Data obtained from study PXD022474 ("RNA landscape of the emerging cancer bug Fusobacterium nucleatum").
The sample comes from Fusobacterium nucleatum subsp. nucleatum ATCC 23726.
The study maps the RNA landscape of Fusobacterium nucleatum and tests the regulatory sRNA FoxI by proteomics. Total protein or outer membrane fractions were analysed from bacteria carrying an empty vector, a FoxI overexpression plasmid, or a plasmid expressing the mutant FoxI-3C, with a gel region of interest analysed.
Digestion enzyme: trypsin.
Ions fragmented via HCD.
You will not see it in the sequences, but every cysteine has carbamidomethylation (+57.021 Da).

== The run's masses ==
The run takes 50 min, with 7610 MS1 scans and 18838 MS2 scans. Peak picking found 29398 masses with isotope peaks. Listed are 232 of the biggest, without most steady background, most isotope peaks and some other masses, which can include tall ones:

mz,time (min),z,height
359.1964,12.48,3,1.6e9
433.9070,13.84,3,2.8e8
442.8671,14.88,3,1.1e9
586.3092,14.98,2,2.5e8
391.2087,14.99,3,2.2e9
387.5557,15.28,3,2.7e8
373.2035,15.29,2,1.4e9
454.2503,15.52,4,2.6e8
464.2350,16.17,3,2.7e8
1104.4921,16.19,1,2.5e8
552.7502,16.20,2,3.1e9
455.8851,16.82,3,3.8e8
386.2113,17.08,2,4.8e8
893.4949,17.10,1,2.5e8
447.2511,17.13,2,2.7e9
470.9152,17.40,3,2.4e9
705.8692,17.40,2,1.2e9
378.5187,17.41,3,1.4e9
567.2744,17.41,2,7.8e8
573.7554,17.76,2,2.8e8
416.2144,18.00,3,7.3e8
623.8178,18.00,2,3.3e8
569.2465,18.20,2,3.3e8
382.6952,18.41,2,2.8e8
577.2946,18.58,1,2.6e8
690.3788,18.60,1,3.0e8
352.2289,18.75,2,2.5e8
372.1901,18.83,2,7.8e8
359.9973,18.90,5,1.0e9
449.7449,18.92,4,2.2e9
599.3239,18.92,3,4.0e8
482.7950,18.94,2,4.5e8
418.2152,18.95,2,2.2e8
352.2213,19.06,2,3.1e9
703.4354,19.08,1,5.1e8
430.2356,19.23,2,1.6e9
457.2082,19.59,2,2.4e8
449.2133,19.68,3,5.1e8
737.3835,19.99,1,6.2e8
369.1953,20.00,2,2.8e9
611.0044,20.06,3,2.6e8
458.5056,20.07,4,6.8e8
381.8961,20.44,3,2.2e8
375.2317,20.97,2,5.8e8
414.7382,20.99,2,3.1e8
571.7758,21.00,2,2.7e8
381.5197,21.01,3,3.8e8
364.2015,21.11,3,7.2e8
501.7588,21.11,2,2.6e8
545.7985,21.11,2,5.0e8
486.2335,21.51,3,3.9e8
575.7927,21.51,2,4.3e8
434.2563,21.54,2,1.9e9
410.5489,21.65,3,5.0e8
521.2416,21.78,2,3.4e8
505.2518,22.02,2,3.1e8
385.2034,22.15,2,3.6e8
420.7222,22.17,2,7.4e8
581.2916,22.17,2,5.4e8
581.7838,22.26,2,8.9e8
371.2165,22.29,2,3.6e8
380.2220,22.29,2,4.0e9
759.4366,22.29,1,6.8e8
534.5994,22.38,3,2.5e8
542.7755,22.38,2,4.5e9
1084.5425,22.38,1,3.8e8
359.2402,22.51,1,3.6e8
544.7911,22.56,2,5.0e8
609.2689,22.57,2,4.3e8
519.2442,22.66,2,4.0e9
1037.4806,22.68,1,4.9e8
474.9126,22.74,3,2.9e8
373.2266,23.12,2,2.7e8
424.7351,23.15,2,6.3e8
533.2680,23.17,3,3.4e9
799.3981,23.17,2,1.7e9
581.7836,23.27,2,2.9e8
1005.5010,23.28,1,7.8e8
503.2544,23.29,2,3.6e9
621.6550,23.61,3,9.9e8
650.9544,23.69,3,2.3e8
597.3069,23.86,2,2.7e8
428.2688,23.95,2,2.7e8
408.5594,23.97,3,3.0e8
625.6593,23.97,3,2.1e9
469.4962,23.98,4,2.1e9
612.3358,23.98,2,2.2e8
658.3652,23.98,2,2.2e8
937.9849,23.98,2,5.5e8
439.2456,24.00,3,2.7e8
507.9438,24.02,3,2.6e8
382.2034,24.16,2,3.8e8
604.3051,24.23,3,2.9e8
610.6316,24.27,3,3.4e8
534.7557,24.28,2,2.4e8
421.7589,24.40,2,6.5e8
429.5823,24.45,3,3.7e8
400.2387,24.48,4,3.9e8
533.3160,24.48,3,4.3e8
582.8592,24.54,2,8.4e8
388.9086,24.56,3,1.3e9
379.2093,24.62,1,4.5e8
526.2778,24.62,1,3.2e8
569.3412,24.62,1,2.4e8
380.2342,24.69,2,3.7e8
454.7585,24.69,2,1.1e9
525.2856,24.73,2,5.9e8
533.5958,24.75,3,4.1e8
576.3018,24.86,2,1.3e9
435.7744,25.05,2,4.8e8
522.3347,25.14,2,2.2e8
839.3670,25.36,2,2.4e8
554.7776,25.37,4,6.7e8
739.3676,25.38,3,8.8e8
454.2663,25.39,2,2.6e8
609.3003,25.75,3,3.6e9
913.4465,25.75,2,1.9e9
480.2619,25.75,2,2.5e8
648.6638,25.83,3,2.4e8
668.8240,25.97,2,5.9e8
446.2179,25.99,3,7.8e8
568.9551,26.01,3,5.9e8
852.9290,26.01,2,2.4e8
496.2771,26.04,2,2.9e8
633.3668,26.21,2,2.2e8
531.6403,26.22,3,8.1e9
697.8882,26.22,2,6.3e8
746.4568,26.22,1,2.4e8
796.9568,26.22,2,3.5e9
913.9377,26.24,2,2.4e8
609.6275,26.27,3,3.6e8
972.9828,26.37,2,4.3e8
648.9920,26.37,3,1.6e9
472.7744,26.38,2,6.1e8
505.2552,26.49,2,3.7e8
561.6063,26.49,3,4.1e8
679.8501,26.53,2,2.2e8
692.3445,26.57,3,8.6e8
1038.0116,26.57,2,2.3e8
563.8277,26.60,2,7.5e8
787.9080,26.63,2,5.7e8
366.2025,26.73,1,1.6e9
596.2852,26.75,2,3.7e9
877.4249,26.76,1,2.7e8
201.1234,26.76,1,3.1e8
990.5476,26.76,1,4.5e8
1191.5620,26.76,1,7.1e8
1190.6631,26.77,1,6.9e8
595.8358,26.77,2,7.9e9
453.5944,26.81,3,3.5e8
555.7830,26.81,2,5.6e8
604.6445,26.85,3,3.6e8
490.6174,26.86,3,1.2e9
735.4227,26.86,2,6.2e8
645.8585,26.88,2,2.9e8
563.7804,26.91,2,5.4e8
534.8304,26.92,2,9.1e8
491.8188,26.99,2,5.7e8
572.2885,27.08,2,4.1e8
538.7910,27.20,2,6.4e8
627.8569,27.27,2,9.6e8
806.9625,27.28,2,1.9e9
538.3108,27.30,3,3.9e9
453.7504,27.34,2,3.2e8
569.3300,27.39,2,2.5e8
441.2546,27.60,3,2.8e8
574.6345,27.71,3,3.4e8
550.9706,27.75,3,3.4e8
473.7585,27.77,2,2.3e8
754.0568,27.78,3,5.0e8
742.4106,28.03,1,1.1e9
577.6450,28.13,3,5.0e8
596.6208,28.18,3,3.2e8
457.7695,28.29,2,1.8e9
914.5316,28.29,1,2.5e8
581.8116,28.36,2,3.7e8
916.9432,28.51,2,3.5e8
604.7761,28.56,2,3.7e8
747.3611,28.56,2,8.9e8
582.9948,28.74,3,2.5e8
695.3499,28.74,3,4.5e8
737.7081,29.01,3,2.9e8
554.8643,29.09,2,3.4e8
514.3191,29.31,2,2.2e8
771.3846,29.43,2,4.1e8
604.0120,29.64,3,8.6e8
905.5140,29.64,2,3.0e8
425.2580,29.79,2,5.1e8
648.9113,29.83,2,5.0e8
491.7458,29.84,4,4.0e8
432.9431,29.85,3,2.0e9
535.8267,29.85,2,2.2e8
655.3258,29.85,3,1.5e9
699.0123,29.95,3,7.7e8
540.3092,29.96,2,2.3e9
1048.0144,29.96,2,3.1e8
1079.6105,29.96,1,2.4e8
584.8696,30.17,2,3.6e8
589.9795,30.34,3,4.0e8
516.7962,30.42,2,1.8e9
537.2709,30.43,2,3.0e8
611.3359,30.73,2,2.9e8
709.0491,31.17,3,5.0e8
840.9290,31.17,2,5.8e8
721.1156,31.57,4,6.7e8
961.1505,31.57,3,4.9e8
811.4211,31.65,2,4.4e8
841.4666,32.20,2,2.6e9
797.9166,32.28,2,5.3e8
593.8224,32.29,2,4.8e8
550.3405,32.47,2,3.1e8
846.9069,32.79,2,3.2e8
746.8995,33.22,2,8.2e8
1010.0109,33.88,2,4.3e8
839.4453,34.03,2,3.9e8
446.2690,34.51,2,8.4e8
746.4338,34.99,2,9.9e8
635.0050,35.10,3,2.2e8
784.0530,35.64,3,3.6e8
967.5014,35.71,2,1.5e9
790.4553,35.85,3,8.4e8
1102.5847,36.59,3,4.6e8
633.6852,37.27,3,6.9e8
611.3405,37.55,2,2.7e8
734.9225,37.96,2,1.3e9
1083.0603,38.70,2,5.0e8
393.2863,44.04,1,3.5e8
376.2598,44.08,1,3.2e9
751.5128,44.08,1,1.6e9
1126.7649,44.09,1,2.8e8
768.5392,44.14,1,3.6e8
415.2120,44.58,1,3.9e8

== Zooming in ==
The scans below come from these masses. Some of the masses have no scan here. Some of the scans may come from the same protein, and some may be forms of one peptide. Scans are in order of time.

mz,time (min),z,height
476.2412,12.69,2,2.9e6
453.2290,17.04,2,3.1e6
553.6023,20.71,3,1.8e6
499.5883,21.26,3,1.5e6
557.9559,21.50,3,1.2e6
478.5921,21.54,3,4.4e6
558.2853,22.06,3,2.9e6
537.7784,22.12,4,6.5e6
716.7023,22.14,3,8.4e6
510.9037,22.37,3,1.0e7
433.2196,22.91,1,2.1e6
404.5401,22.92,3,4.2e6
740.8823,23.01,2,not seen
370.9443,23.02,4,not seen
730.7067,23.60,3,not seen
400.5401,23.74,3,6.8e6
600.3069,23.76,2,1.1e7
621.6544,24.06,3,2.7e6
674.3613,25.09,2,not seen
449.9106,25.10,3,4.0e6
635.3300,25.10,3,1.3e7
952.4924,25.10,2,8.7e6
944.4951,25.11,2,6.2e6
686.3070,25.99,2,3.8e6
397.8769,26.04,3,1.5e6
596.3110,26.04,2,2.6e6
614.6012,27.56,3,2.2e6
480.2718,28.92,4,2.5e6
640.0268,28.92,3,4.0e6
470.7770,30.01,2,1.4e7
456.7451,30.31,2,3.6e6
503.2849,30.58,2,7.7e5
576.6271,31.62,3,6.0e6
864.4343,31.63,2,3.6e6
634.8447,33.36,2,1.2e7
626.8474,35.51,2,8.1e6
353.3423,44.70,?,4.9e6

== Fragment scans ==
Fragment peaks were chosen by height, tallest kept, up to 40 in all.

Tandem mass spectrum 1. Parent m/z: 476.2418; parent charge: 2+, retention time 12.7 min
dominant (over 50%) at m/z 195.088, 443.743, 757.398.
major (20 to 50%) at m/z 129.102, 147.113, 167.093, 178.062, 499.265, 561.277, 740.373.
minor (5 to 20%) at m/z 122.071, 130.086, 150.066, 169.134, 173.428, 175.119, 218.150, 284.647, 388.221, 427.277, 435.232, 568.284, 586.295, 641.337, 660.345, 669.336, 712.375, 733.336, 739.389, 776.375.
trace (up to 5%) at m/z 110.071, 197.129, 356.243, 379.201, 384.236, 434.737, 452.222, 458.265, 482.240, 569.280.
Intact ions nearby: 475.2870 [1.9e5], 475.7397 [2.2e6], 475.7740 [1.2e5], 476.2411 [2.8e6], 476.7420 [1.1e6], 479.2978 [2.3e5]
Interpretation: GHPVGASGNR (confidence 0.85); alternatively something else (confidence 0.15)
Source protein: Acetyl-CoA C-acetyltransferase (atoB, D5RE94)
Annotated peaks: y8 = 757.398, b2 = 195.088, a2 = 167.093, y6 = 561.277, y8-NH3 = 740.373, PV-CO internal = 169.134, y7 = 660.345, y1 = 175.119, y8-H2O = 739.389, PV internal = 197.129, Imm-H = 110.071, y8++ = 379.201

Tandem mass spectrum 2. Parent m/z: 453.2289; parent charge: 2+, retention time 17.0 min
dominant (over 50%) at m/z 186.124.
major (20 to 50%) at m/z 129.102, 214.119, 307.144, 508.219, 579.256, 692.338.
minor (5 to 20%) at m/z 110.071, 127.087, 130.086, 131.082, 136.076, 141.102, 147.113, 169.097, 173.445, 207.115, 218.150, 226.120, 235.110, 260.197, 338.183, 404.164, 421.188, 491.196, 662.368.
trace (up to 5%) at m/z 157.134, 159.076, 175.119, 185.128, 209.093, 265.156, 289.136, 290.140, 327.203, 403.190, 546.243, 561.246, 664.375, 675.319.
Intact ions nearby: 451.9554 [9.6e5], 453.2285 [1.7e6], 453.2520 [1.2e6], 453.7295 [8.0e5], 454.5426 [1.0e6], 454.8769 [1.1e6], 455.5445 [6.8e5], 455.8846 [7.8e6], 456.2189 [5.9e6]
Interpretation: NVIASNCK (confidence 0.99)
Source protein: Glycosyltransferase, group 1 family protein (HMPREF0397_0424, D5RB39)
Annotated peaks: a2 = 186.124, y5 = 579.256, y1-H2O = 129.102, y6 = 692.338, b2 = 214.119, y2 = 307.144, y4 = 508.219, y1 = 147.113, y1-NH3 = 130.086, y3 = 421.188, AS-CO internal = 131.082, y4-NH3 = 491.196, y3-NH3 = 404.164, IA-CO internal = 157.134, IA internal = 185.128, b3 = 327.203, AS internal = 159.076, y6-NH3 = 675.319, y5-H2O = 561.246

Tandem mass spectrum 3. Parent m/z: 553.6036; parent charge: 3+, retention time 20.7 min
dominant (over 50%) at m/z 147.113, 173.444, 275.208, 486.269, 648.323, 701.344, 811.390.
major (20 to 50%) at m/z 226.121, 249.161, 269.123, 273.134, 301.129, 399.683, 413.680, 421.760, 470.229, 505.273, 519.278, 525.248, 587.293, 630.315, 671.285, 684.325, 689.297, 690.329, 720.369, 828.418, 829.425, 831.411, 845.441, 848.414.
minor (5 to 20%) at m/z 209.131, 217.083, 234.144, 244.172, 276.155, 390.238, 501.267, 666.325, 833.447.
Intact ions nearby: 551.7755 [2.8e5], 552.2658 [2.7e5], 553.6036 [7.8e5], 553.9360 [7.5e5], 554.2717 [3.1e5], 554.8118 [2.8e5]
Interpretation: KLSEENFYEEDKK (confidence 0.99)
Source protein: Glycosyltransferase, group 1 family protein (HMPREF0397_0424, D5RB39)
Annotated peaks: y5 = 648.323, y6 = 811.390, b6 = 701.344, y2 = 275.208, y1 = 147.113, b6-NH3 = 684.325, b7 = 848.414, y4 = 519.278, b5 = 587.293, y5-H2O = 630.315, SE internal = 217.083, y3 = 390.238, y4-H2O = 501.267

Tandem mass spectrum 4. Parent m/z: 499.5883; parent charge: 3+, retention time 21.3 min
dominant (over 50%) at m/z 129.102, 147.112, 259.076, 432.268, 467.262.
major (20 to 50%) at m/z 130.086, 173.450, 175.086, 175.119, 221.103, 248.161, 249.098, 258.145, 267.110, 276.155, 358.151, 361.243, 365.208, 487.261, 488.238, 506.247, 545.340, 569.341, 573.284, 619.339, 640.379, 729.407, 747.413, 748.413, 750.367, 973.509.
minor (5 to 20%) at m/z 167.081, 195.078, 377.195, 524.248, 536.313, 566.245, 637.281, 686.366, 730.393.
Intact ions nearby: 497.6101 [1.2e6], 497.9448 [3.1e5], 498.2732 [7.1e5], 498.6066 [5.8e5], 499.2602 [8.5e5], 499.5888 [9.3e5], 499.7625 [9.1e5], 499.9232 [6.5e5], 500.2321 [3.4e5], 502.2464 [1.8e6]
Interpretation: EHGVTPEW[+15.9949]IKER (confidence 0.40); alternatively something else (confidence 0.60)
Source protein: Acetyl-CoA C-acetyltransferase (atoB, D5RE94), if the peptide is right
Annotated peaks: y4 = 545.340, y5-H2O++ = 365.208, GVT internal = 258.145, b2-H2O = 249.098, y5 = 747.413, y1 = 175.119, y5-H2O = 729.407, b2 = 267.110, y7++ = 487.261, y7 = 973.509, y5-NH3 = 730.393, b5 = 524.248

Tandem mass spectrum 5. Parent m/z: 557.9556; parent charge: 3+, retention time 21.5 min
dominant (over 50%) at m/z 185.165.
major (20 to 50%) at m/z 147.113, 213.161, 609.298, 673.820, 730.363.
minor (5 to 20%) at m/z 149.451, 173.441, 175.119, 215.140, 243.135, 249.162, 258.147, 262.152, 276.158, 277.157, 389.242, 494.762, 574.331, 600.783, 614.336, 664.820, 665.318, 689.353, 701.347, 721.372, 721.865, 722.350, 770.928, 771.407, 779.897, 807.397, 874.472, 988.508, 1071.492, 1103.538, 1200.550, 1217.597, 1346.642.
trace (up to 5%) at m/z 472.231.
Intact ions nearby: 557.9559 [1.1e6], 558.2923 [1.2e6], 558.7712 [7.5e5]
Interpretation: IVIENDNGKDNALEK (confidence 0.99)
Source protein: Glycosyltransferase, group 1 family protein (HMPREF0397_0424, D5RB39)
Annotated peaks: a2 = 185.165, y13++ = 730.363, b2 = 213.161, y12++ = 673.820, y11++ = 609.298, y1 = 147.113, IE internal = 243.135, IE-CO internal = 215.140, y2 = 276.158, y12-NH3++ = 665.318, y6 = 689.353, y2-H2O = 258.147, y8 = 874.472, y12-H2O++ = 664.820, y11 = 1217.597, y5 = 574.331, y14++ = 779.897, y9 = 988.508, y11-NH3 = 1200.550, y11-NH3++ = 600.783, y10 = 1103.538, y9++ = 494.762, y3 = 389.242, y12 = 1346.642

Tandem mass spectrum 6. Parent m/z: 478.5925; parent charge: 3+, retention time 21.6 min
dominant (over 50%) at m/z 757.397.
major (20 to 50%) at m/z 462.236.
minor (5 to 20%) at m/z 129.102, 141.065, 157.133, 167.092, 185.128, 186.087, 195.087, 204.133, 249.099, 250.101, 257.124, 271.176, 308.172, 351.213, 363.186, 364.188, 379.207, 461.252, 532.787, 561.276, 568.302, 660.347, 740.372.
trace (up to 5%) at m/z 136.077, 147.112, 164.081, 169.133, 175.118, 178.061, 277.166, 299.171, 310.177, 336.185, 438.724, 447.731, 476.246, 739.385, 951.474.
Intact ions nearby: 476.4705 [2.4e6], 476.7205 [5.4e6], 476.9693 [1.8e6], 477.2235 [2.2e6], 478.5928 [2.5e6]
Relative to scan 1, this peptide measures about 482.29 Da heavier. The peaks in common include scan 1's y1, y6, y7, y8 and y8++.
Interpretation: GGAIALGHPVGASGNR (confidence 0.99)
Source protein: Acetyl-CoA C-acetyltransferase (atoB, D5RE94)
Annotated peaks: y8 = 757.397, y8++ = 379.207, y6 = 561.276, b3 = 186.087, GH-CO internal = 167.092, y12++ = 568.302, GH internal = 195.087, AI-CO internal = 157.133, LGH internal = 308.172, a4 = 271.176, y7 = 660.347, y8-NH3 = 740.372, AI internal = 185.128, y11++ = 532.787, y10++ = 476.246, y1 = 175.118, y9++ = 447.731, y9-H2O++ = 438.724, y10 = 951.474, y8-H2O = 739.385, b4 = 299.171

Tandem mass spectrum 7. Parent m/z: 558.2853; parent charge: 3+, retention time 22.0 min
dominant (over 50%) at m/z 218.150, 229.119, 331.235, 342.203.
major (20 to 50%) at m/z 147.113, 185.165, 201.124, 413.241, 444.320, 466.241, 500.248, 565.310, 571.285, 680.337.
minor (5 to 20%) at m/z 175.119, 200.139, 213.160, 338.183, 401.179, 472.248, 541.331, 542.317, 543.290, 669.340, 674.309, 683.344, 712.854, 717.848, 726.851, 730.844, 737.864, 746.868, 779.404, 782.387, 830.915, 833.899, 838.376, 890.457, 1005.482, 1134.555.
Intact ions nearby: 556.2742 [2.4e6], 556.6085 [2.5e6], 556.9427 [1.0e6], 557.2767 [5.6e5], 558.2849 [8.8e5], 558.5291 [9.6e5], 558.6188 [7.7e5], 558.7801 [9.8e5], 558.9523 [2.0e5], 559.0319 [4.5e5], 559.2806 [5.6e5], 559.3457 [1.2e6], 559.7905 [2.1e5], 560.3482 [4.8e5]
Interpretation: IVIENDN[+0.9840]GKDNALEK (confidence 0.25); alternatively IVIEN[+0.9840]DNGKDNALEK (confidence 0.05); alternatively something else (confidence 0.70)
The site of the modification is ambiguous.
Source protein: Glycosyltransferase, group 1 family protein (HMPREF0397_0424, D5RB39), if the peptide is right
Annotated peaks, assuming the first: a2 = 185.165, y1 = 147.113, y13++ = 730.844, b2 = 213.160, y12++ = 674.309

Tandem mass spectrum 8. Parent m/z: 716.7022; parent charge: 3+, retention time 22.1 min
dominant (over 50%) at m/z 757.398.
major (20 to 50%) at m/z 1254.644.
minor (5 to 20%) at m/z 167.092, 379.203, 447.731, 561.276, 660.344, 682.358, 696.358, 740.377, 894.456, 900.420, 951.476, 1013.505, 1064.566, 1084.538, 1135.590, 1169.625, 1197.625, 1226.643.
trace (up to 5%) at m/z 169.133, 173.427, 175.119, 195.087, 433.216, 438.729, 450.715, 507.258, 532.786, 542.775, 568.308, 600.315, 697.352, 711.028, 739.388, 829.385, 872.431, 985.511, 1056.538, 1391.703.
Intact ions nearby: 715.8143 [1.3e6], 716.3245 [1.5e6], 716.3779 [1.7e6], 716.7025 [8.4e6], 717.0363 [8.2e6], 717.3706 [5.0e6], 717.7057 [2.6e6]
Against scan 6, the neutral mass is about 714.33 Da heavier. Recurring here: that scan's y6, y7, y8, y8++, y9++, y10, y11++ and y12++. Shifted by that mass: scan 6's b3 to 900.420 (b9 here), b4 to 1013.505 (b10 here).
Interpretation: ERTNVN[+0.9840]GGAIALGHPVGASGNR (confidence 0.90)
Source protein: Acetyl-CoA C-acetyltransferase (atoB, D5RE94)
Annotated peaks: y8 = 757.398, b13 = 1254.644, b9 = 900.420, y6 = 561.276, y10 = 951.476, b11 = 1084.538, y7 = 660.344, y8++ = 379.203, GH-CO internal = 167.092, b12 = 1197.625, b10 = 1013.505, y9 = 894.456, y8-NH3 = 740.377, y12 = 1135.590, y9++ = 447.731, b14++ = 696.358, y11 = 1064.566, a12 = 1169.625, b14 = 1391.703, y1 = 175.119, GH internal = 195.087, y8-H2O = 739.388, b8 = 829.385, y9-H2O++ = 438.729, b5 = 600.315, a10 = 985.511, b10++ = 507.258, a9 = 872.431, b9++ = 450.715, b11++ = 542.775, y11++ = 532.786, y12++ = 568.308, y4 = 433.216, parent-NH3+++ = 711.028

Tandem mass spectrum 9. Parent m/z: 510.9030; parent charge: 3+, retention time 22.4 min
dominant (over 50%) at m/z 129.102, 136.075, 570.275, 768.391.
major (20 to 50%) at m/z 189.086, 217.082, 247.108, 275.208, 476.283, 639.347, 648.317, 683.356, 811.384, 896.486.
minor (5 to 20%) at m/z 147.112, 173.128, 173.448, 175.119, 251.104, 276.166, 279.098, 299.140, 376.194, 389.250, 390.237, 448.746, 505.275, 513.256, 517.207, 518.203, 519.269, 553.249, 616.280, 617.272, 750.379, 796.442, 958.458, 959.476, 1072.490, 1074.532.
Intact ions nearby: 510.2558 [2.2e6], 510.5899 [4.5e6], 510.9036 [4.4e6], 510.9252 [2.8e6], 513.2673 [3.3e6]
Relative to scan 3, this peptide measures about 128.10 Da lighter. The peaks in common include that scan's y1, y2, y3, y4, y5 and y6.
Interpretation: LSEENFYEEDKK (confidence 0.99)
Source protein: Glycosyltransferase, group 1 family protein (HMPREF0397_0424, D5RB39)
Annotated peaks: Imm-Y = 136.075, y1-H2O = 129.102, y6 = 811.384, y2 = 275.208, y5 = 648.317, a2 = 173.128, y7 = 958.458, y1 = 147.112, y8 = 1072.490, y4 = 519.269, y3 = 390.237
Looks chimeric with: QYENVKEYSLTR, 3+, precursor 510.59. Ions: y1 = 175.119, y2 = 276.166, y3 = 389.250, y4 = 476.283, y5 = 639.347, y6 = 768.391, y7 = 896.486

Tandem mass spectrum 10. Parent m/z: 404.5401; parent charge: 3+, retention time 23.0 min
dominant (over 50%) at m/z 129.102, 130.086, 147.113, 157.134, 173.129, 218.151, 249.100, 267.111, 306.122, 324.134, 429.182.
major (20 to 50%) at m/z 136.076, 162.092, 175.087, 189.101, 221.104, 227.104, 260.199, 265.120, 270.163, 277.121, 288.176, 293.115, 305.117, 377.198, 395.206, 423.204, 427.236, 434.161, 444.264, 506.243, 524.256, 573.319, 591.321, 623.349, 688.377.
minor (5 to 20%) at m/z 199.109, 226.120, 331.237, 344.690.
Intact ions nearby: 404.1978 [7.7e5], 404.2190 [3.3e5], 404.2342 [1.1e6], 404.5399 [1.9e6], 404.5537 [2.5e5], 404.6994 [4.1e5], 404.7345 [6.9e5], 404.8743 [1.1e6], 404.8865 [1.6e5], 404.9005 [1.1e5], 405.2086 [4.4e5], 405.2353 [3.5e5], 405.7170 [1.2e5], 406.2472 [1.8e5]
Interpretation: EHGVTPEW[+15.9949]IK (confidence 0.75); alternatively something else (confidence 0.25)
Source protein: Acetyl-CoA C-acetyltransferase (atoB, D5RE94), if the peptide is right
Annotated peaks: y1-H2O = 129.102, b3 = 324.134, y1 = 147.113, b2 = 267.111, b2-H2O = 249.100, b3-H2O = 306.122, PEW[+15.9949] internal = 429.182, y1-NH3 = 130.086, y3-H2O = 444.264, b4 = 423.204, y4-H2O = 573.319, y5 = 688.377, b5-H2O = 506.243, y2 = 260.199, a4 = 395.206, y4 = 591.321, b5 = 524.256, y5++ = 344.690

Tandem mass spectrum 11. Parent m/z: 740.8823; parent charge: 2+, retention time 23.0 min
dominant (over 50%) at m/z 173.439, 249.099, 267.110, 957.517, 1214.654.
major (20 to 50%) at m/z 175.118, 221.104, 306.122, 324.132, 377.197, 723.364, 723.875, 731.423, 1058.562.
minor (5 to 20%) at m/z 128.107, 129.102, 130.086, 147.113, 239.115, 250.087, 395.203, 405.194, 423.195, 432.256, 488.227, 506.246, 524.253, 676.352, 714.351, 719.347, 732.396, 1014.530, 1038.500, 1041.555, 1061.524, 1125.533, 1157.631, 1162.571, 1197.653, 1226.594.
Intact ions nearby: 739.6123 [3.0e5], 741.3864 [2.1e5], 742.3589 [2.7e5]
Interpretation: EHGVTPEWIKER (confidence 0.99)
Source protein: Acetyl-CoA C-acetyltransferase (atoB, D5RE94)
Annotated peaks: y7 = 957.517, y10 = 1214.654, b2 = 267.110, b2-H2O = 249.099, y8 = 1058.562, b3 = 324.132, b3-H2O = 306.122, y5 = 731.423, y1 = 175.118, b4-H2O = 405.194, b5-H2O = 506.246, y9 = 1157.631, a4 = 395.203, y11++ = 676.352, b5 = 524.253, y3 = 432.256, b4 = 423.195, a2 = 239.115, y8-NH3 = 1041.555

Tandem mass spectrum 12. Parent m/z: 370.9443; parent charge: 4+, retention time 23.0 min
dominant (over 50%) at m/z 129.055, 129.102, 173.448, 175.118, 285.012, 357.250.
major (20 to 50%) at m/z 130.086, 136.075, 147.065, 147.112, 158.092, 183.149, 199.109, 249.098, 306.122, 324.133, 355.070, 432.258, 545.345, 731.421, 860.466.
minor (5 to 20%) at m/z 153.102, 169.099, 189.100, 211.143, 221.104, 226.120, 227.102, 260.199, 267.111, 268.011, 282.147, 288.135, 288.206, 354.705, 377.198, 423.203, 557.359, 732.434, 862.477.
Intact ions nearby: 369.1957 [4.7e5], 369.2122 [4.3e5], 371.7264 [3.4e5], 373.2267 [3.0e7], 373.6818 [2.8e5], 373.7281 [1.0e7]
Same neutral mass as scan 11, at another charge and at about the same time. Recurring here: that scan's b2, b3, b4, y1, y3 and y5.
Interpretation: EHGVTPEWIKER (confidence 0.99)
Source protein: Acetyl-CoA C-acetyltransferase (atoB, D5RE94)
Annotated peaks: y1 = 175.118, b3 = 324.133, y3 = 432.258, y5 = 731.421, y1-NH3 = 158.092, b2-H2O = 249.098, y6 = 860.466, b3-H2O = 306.122, y4 = 545.345, b2 = 267.111, b4 = 423.203

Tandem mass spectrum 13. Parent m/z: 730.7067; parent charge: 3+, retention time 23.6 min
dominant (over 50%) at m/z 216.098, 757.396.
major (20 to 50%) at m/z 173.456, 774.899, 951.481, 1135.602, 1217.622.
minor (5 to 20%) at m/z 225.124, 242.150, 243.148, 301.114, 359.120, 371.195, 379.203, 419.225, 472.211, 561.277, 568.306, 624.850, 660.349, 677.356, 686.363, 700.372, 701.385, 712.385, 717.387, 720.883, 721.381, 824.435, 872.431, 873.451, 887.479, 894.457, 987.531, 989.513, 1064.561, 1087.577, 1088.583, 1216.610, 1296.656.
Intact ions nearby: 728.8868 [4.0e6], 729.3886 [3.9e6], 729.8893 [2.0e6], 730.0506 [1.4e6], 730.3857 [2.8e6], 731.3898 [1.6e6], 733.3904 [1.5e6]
Interpretation: [+43.0058]-ERTNVNGGAIALGHPVGASGNR (confidence 0.30); alternatively something else (confidence 0.70)
Source protein: Acetyl-CoA C-acetyltransferase (atoB, D5RE94), if the peptide is right
Annotated peaks: y8 = 757.396, TN internal = 216.098, y10 = 951.481, y12 = 1135.602, y6 = 561.277, y16++ = 717.387, y12++ = 568.306, y11 = 1064.561, y9 = 894.457, GAI internal = 242.150, y8++ = 379.203, y7 = 660.349, y13++ = 624.850

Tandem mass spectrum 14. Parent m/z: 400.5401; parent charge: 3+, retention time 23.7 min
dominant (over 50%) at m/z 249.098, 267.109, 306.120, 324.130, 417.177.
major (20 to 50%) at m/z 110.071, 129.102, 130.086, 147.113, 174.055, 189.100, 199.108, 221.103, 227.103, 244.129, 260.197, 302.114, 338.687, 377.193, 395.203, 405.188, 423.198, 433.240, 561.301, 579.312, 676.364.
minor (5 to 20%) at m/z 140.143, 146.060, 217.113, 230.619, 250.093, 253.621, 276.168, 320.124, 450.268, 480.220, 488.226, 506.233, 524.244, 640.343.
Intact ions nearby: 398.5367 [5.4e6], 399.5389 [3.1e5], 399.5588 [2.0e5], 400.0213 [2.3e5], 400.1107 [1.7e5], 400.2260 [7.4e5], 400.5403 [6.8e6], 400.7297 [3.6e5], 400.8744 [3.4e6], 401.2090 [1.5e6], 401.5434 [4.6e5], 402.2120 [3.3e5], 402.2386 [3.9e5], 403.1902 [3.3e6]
Against scan 12, the neutral mass is about 281.15 Da lighter. The peaks in common include scan 12's b2, b3 and b4. Moved by the same mass: scan 12's y5 to 450.268 (y3 here), y6 to 579.312 (y4 here).
Interpretation: EHGVTPEW[+3.9949]IK (confidence 0.90)
Source protein: Acetyl-CoA C-acetyltransferase (atoB, D5RE94)
Annotated peaks: b3 = 324.130, b2 = 267.109, b2-H2O = 249.098, b3-H2O = 306.120, PEW[+3.9949] internal = 417.177, y1-H2O = 129.102, y1 = 147.113, b4 = 423.198, PE internal = 227.103, y3-NH3 = 433.240, y5 = 676.364, y1-NH3 = 130.086, a4 = 395.203, y2 = 260.197, EW[+3.9949]-H2O internal = 302.114, y4 = 579.312, TP internal = 199.108, y5++ = 338.687, y4-H2O = 561.301, Imm-H = 110.071, b4-H2O = 405.188, b5-H2O = 506.233, EW[+3.9949] internal = 320.124, b5 = 524.244, b5-H2O++ = 253.621, y3 = 450.268

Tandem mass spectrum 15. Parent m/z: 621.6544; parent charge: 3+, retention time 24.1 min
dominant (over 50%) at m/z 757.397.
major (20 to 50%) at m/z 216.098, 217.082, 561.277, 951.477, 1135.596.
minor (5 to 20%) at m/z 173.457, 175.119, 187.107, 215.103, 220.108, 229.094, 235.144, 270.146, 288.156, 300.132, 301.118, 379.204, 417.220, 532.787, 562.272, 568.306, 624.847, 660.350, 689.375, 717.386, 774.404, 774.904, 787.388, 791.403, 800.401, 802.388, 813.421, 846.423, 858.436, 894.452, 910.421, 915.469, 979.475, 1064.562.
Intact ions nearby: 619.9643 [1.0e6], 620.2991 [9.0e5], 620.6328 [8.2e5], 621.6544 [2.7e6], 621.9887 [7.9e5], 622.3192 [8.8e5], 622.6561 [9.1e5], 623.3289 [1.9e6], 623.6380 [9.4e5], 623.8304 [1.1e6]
Against scan 8, the neutral mass is about 285.14 Da lighter. Shared peaks include scan 8's y8, y8++, y9, y10, y11, y11++, y12 and y12++.
Interpretation: TNVN[+0.9840]GGAIALGHPVGASGNR (confidence 0.80); alternatively TN[+0.9840]VNGGAIALGHPVGASGNR (confidence 0.15)
The site of the modification is ambiguous.
Source protein: Acetyl-CoA C-acetyltransferase (atoB, D5RE94)
Annotated peaks, assuming the first: y8 = 757.397, y10 = 951.477, b2 = 216.098, y6 = 561.277, y12 = 1135.596, y11 = 1064.562, y12++ = 568.306, y9 = 894.452, VN[+0.9840]-CO internal = 187.107, y17++ = 774.904, y16++ = 717.386, y7 = 660.350, y8++ = 379.204, y13++ = 624.847, y1 = 175.119, y11++ = 532.787, VN[+0.9840] internal = 215.103

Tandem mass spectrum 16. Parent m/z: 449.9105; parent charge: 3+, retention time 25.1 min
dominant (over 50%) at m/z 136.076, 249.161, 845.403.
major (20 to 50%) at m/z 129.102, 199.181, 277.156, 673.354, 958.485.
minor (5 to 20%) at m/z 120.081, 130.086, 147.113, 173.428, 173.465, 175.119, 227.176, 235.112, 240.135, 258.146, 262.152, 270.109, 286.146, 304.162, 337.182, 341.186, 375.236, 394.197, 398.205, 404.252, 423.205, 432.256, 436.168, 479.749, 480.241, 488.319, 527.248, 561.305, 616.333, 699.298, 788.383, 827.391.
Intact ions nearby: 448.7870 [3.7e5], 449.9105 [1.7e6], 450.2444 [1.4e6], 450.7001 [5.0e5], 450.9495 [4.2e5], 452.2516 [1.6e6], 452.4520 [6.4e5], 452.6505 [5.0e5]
Interpretation: LYIIGDGPDKEK (confidence 0.99)
Source protein: Glycosyltransferase, group 1 family protein (HMPREF0397_0424, D5RB39)
Annotated peaks: a2 = 249.161, Imm-Y = 136.076, y8 = 845.403, II-CO internal = 199.181, y6 = 673.354, b2 = 277.156, y1-H2O = 129.102, y9 = 958.485, y3 = 404.252, y6++ = 337.182, y9++ = 479.749, y8++ = 423.205, y8-H2O = 827.391, y1 = 147.113, y7 = 788.383, GPDK internal = 398.205, PDK internal = 341.186, y5 = 616.333, II internal = 227.176, y1-NH3 = 130.086, y2-H2O = 258.146, DGP internal = 270.109

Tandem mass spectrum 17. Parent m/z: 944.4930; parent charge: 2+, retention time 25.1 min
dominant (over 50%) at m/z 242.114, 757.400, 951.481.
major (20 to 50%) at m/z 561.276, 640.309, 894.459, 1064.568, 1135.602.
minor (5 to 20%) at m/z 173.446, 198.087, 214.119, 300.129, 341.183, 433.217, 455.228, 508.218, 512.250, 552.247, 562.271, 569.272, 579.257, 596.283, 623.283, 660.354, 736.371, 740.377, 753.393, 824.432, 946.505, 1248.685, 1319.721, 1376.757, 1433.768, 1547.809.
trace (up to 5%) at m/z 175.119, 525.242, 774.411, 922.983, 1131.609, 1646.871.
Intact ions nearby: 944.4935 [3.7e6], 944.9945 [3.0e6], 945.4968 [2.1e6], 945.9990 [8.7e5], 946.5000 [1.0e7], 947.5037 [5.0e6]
Relative to scan 6, this peptide measures about 454.22 Da heavier. The peaks in common include scan 6's y1, y6, y7, y8 and y10. Shifted by that mass: scan 6's b3 to 640.309 (b7 here), b4 to 753.393 (b8 here).
Interpretation: [+26.0157]-TNVNGGAIALGHPVGASGNR (confidence 0.70); alternatively something else (confidence 0.30)
Source protein: Acetyl-CoA C-acetyltransferase (atoB, D5RE94), if the peptide is right
Annotated peaks: y8 = 757.400, y10 = 951.481, b2 = 242.114, y12 = 1135.602, b7 = 640.309, y11 = 1064.568, y9 = 894.459, y6 = 561.276, y13 = 1248.685, b3 = 341.183, y17 = 1547.809, b7-NH3 = 623.283, b6 = 569.272, y16 = 1433.768, b6-NH3 = 552.247, b8 = 753.393, y15 = 1376.757, a2 = 214.119, y4 = 433.217, b9 = 824.432, b4 = 455.228, y8-NH3 = 740.377, y14 = 1319.721, y7 = 660.354, NGGA internal = 300.129, b5 = 512.250, b8-NH3 = 736.371, y18 = 1646.871, y1 = 175.119, b12 = 1131.609, y17++ = 774.411

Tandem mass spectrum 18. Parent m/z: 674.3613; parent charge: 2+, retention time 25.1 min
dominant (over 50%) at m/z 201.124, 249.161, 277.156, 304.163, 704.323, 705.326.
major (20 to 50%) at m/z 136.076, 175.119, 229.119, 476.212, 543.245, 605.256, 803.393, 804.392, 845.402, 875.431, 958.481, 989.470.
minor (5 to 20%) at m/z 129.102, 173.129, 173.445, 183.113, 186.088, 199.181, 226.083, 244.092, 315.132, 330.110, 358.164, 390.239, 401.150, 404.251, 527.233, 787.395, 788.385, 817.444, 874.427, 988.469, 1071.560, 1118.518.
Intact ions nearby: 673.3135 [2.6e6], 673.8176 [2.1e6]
Same neutral mass as scan 16, at another charge and at about the same time. The peaks in common include that scan's b2, y3, y7, y8 and y9.
Interpretation: LYIIGDGPDKEK (confidence 0.90)
Source protein: Glycosyltransferase, group 1 family protein (HMPREF0397_0424, D5RB39)
Annotated peaks: b2 = 277.156, a2 = 249.161, y8 = 845.402, y9 = 958.481, Imm-Y = 136.076, y1-H2O = 129.102, y10 = 1071.560, b3 = 390.239, y3 = 404.251, y7 = 788.385
Looks chimeric with: DLENAVVEGDER, 2+, precursor 673.32. Ions: y1 = 175.119, b2 = 229.119, y2 = 304.163, b3 = 358.164, y4 = 476.212, b5 = 543.245, y5 = 605.256, y6 = 704.323, y7 = 803.393, y8 = 874.427, y9 = 988.469

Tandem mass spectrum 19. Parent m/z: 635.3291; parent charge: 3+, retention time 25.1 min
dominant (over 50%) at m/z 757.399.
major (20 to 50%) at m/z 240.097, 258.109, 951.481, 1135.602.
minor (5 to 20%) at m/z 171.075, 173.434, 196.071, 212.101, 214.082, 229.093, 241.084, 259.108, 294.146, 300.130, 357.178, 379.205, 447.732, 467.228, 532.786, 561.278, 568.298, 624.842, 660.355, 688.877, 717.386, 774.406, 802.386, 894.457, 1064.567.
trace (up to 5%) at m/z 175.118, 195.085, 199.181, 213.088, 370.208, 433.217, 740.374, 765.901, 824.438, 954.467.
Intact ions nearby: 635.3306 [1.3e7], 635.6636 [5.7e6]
Against scan 6, this peptide measures about 470.21 Da heavier. Recurring here: scan 6's y6, y7, y8, y8++, y9++, y10, y11++ and y12++.
Interpretation: [+42.0106]-TNVNGGAIALGHPVGASGNR (confidence 0.85); alternatively something else (confidence 0.15)
Source protein: Acetyl-CoA C-acetyltransferase (atoB, D5RE94)
Annotated peaks: y8 = 757.399, b2 = 258.109, y10 = 951.481, b2-H2O = 240.097, y12 = 1135.602, y11 = 1064.567, y9 = 894.457, y6 = 561.278, NGGA internal = 300.130, y16++ = 717.386, y12++ = 568.298, y17++ = 774.406, y7 = 660.355, b2-NH3 = 241.084, y8++ = 379.205, NGG internal = 229.093, y13++ = 624.842, y11++ = 532.786, y9++ = 447.732, b3 = 357.178, y15++ = 688.877, y1 = 175.118, y4 = 433.217, y8-NH3 = 740.374, y17-NH3++ = 765.901

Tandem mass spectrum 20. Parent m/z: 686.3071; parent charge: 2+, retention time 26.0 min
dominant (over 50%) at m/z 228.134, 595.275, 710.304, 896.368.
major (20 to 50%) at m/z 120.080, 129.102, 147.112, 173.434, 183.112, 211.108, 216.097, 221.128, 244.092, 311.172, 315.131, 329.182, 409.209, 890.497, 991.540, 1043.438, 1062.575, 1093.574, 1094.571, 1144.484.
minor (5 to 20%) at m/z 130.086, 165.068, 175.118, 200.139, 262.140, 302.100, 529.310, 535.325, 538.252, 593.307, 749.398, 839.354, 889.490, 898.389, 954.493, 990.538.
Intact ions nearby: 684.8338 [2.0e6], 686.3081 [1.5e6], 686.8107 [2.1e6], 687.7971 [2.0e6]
Interpretation: INTFGEN[+0.9840]GEFDK (confidence 0.99)
Source protein: Tetratricopeptide repeat protein (HMPREF0397_0107, D5RA72)
Annotated peaks: y8 = 896.368, b2 = 228.134, y6 = 710.304, y5 = 595.275, y3 = 409.209, NT internal = 216.097, y9 = 1043.438, y1-H2O = 129.102, Imm-F = 120.080, y10 = 1144.484, b3 = 329.182, b3-H2O = 311.172, y1 = 147.112, b2-NH3 = 211.108, y2 = 262.140, y7 = 839.354, GEN[+0.9840] internal = 302.100, a2 = 200.139, y1-NH3 = 130.086, y4 = 538.252

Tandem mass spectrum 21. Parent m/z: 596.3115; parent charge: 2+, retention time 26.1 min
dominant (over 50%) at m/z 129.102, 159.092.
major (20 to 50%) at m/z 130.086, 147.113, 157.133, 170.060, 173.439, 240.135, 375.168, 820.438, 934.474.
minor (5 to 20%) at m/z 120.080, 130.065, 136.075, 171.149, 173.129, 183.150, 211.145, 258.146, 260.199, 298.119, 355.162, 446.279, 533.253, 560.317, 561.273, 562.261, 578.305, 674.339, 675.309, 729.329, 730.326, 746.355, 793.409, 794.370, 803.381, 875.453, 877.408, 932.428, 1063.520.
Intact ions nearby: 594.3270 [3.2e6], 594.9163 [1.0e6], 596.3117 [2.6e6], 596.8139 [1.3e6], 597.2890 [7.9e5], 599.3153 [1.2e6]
Interpretation: KENPYNWLK (confidence 0.99)
Source protein: Glycosyltransferase, group 1 family protein (HMPREF0397_0424, D5RB39)
Annotated peaks: y1-H2O = 129.102, Imm-W = 159.092, y1 = 147.113, y6 = 820.438, NPY internal = 375.168, y7 = 934.474, y1-NH3 = 130.086, b2-H2O = 240.135, Imm-Y = 136.075, b6-NH3 = 729.329, y2 = 260.199, b6 = 746.355, y8 = 1063.520, y3 = 446.279, b2 = 258.146, b7 = 932.428, b3-NH3 = 355.162, y4 = 560.317

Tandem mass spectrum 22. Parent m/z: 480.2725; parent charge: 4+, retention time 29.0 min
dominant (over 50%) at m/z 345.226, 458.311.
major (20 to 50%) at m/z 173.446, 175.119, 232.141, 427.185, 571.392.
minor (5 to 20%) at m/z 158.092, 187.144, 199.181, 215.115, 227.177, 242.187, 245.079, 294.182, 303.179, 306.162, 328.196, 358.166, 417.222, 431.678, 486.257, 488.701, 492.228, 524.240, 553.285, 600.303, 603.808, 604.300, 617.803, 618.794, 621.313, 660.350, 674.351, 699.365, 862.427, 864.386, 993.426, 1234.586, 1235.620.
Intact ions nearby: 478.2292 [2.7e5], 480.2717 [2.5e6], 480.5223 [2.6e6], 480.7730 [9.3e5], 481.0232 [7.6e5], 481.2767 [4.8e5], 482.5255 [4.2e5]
Interpretation: LKEDNVYKDEIILLGR (confidence 0.99)
Source protein: Glycosyltransferase, group 1 family protein (HMPREF0397_0424, D5RB39)
Annotated peaks: y4 = 458.311, y3 = 345.226, y2 = 232.141, y1 = 175.119, y5 = 571.392, II-CO internal = 199.181, b10++ = 617.803, b4 = 486.257, y2-NH3 = 215.115, b6 = 699.365, b9++ = 553.285, b7 = 862.427, y1-NH3 = 158.092, b2 = 242.187, b11++ = 674.351, b10 = 1234.586, ED internal = 245.079, b5 = 600.303, y3-NH3 = 328.196, II internal = 227.177

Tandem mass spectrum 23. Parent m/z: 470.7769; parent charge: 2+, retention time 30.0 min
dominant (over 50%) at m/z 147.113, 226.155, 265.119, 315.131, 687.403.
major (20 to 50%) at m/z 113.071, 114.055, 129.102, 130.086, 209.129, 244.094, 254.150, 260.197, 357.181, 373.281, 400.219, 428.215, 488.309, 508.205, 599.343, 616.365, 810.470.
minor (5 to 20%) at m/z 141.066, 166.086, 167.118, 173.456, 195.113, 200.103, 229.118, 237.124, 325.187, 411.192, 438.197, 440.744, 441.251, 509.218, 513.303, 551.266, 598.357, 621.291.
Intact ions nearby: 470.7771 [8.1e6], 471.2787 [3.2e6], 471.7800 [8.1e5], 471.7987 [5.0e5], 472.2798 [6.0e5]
Interpretation: unidentified

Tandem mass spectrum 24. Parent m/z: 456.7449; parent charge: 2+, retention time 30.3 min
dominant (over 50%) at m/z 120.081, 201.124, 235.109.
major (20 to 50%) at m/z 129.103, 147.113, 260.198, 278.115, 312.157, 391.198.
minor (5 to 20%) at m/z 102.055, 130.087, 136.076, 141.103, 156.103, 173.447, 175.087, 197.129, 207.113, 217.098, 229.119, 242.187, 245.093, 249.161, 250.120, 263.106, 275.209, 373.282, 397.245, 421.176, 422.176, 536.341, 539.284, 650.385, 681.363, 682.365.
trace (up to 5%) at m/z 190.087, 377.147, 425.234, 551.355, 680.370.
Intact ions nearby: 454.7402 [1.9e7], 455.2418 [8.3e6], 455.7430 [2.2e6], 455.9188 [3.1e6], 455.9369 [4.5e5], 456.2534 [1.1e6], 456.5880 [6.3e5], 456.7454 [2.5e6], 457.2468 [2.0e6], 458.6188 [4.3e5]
Interpretation: DFNYILK (confidence 0.98)
Source protein: Glycosyltransferase, group 1 family protein (HMPREF0397_0424, D5RB39)
Annotated peaks: a2 = 235.109, Imm-F = 120.081, y2 = 260.198, y1-H2O = 129.103, y1 = 147.113, NY internal = 278.115, NYI internal = 391.198, y1-NH3 = 130.087, NY-CO internal = 250.120, Imm-Y = 136.076, y5 = 650.385, y2-H2O = 242.187, y4 = 536.341, y3 = 373.282, b2 = 263.106, b2-H2O = 245.093, b3 = 377.147

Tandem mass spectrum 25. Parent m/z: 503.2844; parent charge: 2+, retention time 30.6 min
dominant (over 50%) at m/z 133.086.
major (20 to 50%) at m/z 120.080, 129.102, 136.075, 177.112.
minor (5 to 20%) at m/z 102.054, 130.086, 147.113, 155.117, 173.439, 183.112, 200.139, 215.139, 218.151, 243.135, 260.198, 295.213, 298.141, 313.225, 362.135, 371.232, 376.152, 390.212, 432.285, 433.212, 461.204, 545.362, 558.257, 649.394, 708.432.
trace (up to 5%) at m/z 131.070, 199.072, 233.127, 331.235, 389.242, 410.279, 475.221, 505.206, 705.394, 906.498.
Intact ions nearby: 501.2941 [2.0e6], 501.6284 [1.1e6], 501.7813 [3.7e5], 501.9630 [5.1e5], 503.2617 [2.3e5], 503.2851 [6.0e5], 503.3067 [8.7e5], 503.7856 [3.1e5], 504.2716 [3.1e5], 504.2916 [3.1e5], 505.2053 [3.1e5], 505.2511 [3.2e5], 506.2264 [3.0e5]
Interpretation: [+26.0157]-VGDYLTLAK (confidence 0.80); alternatively something else (confidence 0.20)
Source protein: Glycosyltransferase, group 1 family protein (HMPREF0397_0424, D5RB39), if the peptide is right
Annotated peaks: y1-H2O = 129.102, Imm-Y = 136.075, y1 = 147.113, y1-NH3 = 130.086, b3 = 298.141, y2-H2O = 200.139, a2 = 155.117, y2 = 218.151, y3-H2O = 313.225, b4 = 461.204, y6 = 708.432, b2 = 183.112, a4 = 433.212, y4 = 432.285, y5 = 545.362, y3 = 331.235

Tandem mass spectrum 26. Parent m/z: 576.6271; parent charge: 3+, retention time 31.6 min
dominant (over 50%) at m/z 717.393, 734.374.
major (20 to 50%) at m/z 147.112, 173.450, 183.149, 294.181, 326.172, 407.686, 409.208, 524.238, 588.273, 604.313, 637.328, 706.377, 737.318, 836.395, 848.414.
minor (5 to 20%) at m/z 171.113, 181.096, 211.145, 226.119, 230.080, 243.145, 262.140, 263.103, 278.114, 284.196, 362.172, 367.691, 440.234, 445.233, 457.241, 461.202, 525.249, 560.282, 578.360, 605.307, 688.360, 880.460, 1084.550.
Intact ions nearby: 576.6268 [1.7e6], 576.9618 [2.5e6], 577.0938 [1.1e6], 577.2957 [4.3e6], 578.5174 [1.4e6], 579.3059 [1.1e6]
Interpretation: NKVDFLYNPIDFDK (confidence 0.99)
Source protein: Glycosyltransferase, group 1 family protein (HMPREF0397_0424, D5RB39)
Annotated peaks: y6 = 734.374, b6 = 717.393, b5 = 604.313, y4 = 524.238, y1 = 147.112, y3 = 409.208, PID internal = 326.172, PI-CO internal = 183.149, y7 = 848.414, y5 = 637.328, b2 = 243.145, b2-NH3 = 226.119, y6++ = 367.691, b4 = 457.241, VDF internal = 362.172, y2 = 262.140, YN internal = 278.114, PI internal = 211.145, b7 = 880.460, DF internal = 263.103

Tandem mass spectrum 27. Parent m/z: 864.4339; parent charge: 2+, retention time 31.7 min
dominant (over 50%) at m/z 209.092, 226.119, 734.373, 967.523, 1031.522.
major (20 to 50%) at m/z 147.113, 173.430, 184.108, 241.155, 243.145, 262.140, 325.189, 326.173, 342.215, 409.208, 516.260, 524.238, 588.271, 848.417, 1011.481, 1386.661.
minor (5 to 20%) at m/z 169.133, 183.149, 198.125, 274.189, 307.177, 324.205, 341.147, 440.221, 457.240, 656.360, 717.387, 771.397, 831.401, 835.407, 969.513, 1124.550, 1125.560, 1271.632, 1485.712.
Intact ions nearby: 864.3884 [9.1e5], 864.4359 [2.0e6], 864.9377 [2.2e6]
Same neutral mass as scan 26, in a different charge state and at about the same time. The peaks in common include scan 26's b4, b6, y1, y2, y3, y4, y6 and y7.
Interpretation: NKVDFLYNPIDFDK (confidence 0.99)
Source protein: Glycosyltransferase, group 1 family protein (HMPREF0397_0424, D5RB39)
Annotated peaks: y6 = 734.373, b2-NH3 = 226.119, b2 = 243.145, y4 = 524.238, b3 = 342.215, y11 = 1386.661, y7 = 848.417, y8 = 1011.481, PID internal = 326.173, y3 = 409.208, PIDFD internal = 588.271, y2 = 262.140, b3-NH3 = 325.189, y1 = 147.113, b3-H2O = 324.205, b4 = 457.240, y10 = 1271.632, b6 = 717.387

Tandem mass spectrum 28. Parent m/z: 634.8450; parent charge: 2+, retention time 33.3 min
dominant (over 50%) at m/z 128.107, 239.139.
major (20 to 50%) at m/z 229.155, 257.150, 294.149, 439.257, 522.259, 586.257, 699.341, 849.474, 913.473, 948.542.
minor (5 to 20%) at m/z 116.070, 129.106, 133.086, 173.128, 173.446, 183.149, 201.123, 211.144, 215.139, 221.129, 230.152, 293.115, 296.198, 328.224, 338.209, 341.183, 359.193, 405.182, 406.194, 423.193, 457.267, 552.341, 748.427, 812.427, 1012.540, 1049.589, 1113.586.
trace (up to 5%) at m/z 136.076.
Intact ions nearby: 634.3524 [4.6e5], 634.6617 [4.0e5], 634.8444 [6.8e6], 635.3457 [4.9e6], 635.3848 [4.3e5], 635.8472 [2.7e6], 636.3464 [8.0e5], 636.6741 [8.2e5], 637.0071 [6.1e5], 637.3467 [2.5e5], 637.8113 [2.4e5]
Interpretation: [+42.0106]-ITVTLIYEM[+15.9949]K (confidence 0.85); alternatively something else (confidence 0.15)
Source protein: Acetyl-CoA C-acetyltransferase (atoB, D5RE94)
Annotated peaks: a1 = 128.107, b2-H2O = 239.139, b2 = 257.150, a2 = 229.155, y4 = 586.257, y7-CH4SO = 849.474, y2 = 294.149, y4-CH4SO = 522.259, y7 = 913.473, y8-CH4SO = 948.542, b4-H2O = 439.257, y5 = 699.341, b3-H2O = 338.209, y8 = 1012.540, y2-CH4SO = 230.152, y6-CH4SO = 748.427, y3-H2O = 405.182, y6 = 812.427, TL internal = 215.139, y3 = 423.193, y9-CH4SO = 1049.589, b4 = 457.267, y3-CH4SO = 359.193, a3 = 328.224, TV-CO internal = 173.128, b5-H2O = 552.341, TV internal = 201.123, y9 = 1113.586, YE internal = 293.115, Imm-Y = 136.076

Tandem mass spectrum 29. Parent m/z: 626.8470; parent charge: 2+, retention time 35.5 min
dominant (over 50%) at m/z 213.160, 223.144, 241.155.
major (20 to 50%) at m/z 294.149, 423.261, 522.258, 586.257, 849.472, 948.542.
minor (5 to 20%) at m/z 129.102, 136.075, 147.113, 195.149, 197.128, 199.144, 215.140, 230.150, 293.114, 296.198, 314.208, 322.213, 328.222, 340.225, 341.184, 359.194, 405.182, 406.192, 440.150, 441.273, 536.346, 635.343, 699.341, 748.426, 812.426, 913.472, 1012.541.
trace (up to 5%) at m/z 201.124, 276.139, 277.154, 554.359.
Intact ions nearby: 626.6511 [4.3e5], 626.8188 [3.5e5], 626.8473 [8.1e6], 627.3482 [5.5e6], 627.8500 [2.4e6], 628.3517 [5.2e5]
Against scan 28, the neutral mass is about 16.00 Da lighter. Shared peaks include that scan's y2, y4, y5, y6, y7 and y8. Moved by the same mass: that scan's b2 to 241.155, b4 to 441.273.
Interpretation: [+26.0157]-ITVTLIYEM[+15.9949]K (confidence 0.90)
Source protein: Acetyl-CoA C-acetyltransferase (atoB, D5RE94)
Annotated peaks: a2 = 213.160, b2-H2O = 223.144, b2 = 241.155, y2 = 294.149, y8-CH4SO = 948.542, y7-CH4SO = 849.472, b4-H2O = 423.261, y4 = 586.257, y4-CH4SO = 522.258, b3-H2O = 322.213, y7 = 913.472, y5-CH4SO = 635.343, y5 = 699.341, b4 = 441.273, y6-CH4SO = 748.426, y8 = 1012.541, y2-CH4SO = 230.150, b5-H2O = 536.346, y3-H2O = 405.182, VTL-H2O internal = 296.198, y6 = 812.426, y3-CH4SO = 359.194, Imm-Y = 136.075, y1-H2O = 129.102, b3 = 340.225, TL internal = 215.140, TL-H2O internal = 197.128, TLI internal = 328.222, YE internal = 293.114, VTL internal = 314.208, YEM[+15.9949] internal = 440.150, y1 = 147.113, TV internal = 201.124, b5 = 554.359, y2-H2O = 276.139, IY internal = 277.154

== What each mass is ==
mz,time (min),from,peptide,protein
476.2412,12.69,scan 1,GHPVGASGNR,atoB
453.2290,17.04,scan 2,NVIASNCK,"Glycosyltransferase, group 1 family protein (D5RB39)"
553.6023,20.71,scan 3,KLSEENFYEEDKK,"Glycosyltransferase, group 1 family protein (D5RB39)"
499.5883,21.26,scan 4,EHGVTPEW[+15.9949]IKER (only a guess),"atoB, if the peptide is right"
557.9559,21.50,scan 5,IVIENDNGKDNALEK,"Glycosyltransferase, group 1 family protein (D5RB39)"
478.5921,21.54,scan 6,GGAIALGHPVGASGNR,atoB
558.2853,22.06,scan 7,IVIENDN[+0.9840]GKDNALEK (only a guess),"Glycosyltransferase, group 1 family protein (D5RB39), if the peptide is right"
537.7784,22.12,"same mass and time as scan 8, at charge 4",ERTNVN[+0.9840]GGAIALGHPVGASGNR,atoB
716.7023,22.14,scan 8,ERTNVN[+0.9840]GGAIALGHPVGASGNR,atoB
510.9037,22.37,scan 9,LSEENFYEEDKK,"Glycosyltransferase, group 1 family protein (D5RB39)"
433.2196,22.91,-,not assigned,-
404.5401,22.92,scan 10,EHGVTPEW[+15.9949]IK (uncertain),"atoB, if the peptide is right"
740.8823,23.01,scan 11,EHGVTPEWIKER,atoB
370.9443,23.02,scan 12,EHGVTPEWIKER,atoB
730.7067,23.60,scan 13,[+43.0058]-ERTNVNGGAIALGHPVGASGNR (only a guess),"atoB, if the peptide is right"
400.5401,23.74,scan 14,EHGVTPEW[+3.9949]IK,atoB
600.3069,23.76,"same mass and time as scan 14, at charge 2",EHGVTPEW[+3.9949]IK,atoB
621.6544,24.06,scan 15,TNVN[+0.9840]GGAIALGHPVGASGNR (site uncertain),atoB
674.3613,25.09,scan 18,LYIIGDGPDKEK,"Glycosyltransferase, group 1 family protein (D5RB39)"
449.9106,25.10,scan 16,LYIIGDGPDKEK,"Glycosyltransferase, group 1 family protein (D5RB39)"
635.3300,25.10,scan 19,[+42.0106]-TNVNGGAIALGHPVGASGNR,atoB
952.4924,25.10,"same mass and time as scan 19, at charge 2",[+42.0106]-TNVNGGAIALGHPVGASGNR,atoB
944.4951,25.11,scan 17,[+26.0157]-TNVNGGAIALGHPVGASGNR (uncertain),"atoB, if the peptide is right"
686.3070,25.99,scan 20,INTFGEN[+0.9840]GEFDK,Tetratricopeptide repeat protein (D5RA72)
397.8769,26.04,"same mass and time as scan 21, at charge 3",KENPYNWLK,"Glycosyltransferase, group 1 family protein (D5RB39)"
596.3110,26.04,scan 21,KENPYNWLK,"Glycosyltransferase, group 1 family protein (D5RB39)"
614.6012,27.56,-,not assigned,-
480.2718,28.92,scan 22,LKEDNVYKDEIILLGR,"Glycosyltransferase, group 1 family protein (D5RB39)"
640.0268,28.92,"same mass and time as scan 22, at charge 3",LKEDNVYKDEIILLGR,"Glycosyltransferase, group 1 family protein (D5RB39)"
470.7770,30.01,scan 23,not assigned,-
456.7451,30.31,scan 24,DFNYILK,"Glycosyltransferase, group 1 family protein (D5RB39)"
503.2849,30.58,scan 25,[+26.0157]-VGDYLTLAK (uncertain),"Glycosyltransferase, group 1 family protein (D5RB39), if the peptide is right"
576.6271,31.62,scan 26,NKVDFLYNPIDFDK,"Glycosyltransferase, group 1 family protein (D5RB39)"
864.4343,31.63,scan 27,NKVDFLYNPIDFDK,"Glycosyltransferase, group 1 family protein (D5RB39)"
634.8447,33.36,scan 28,[+42.0106]-ITVTLIYEM[+15.9949]K,atoB
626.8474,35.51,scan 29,[+26.0157]-ITVTLIYEM[+15.9949]K,atoB
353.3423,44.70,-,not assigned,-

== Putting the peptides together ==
- Scans 1, 6, 8, 11, 12, 14, 15, 19, 28 and 29: 7 peptides of Acetyl-CoA C-acetyltransferase (atoB, D5RE94). These scans cover residues 334-375 of its 402 residues. Scans 4, 10, 13 and 17 may belong here too.
- Scans 2, 3, 5, 9, 16, 18, 21, 22, 24, 26 and 27: 9 peptides of Glycosyltransferase, group 1 family protein (HMPREF0397_0424, D5RB39). These scans cover residues 37-51, 62-68, 183-196, 199-211, 250-261, 265-289 and 316-323 of its 381 residues. Scans 7 and 25 may belong here too.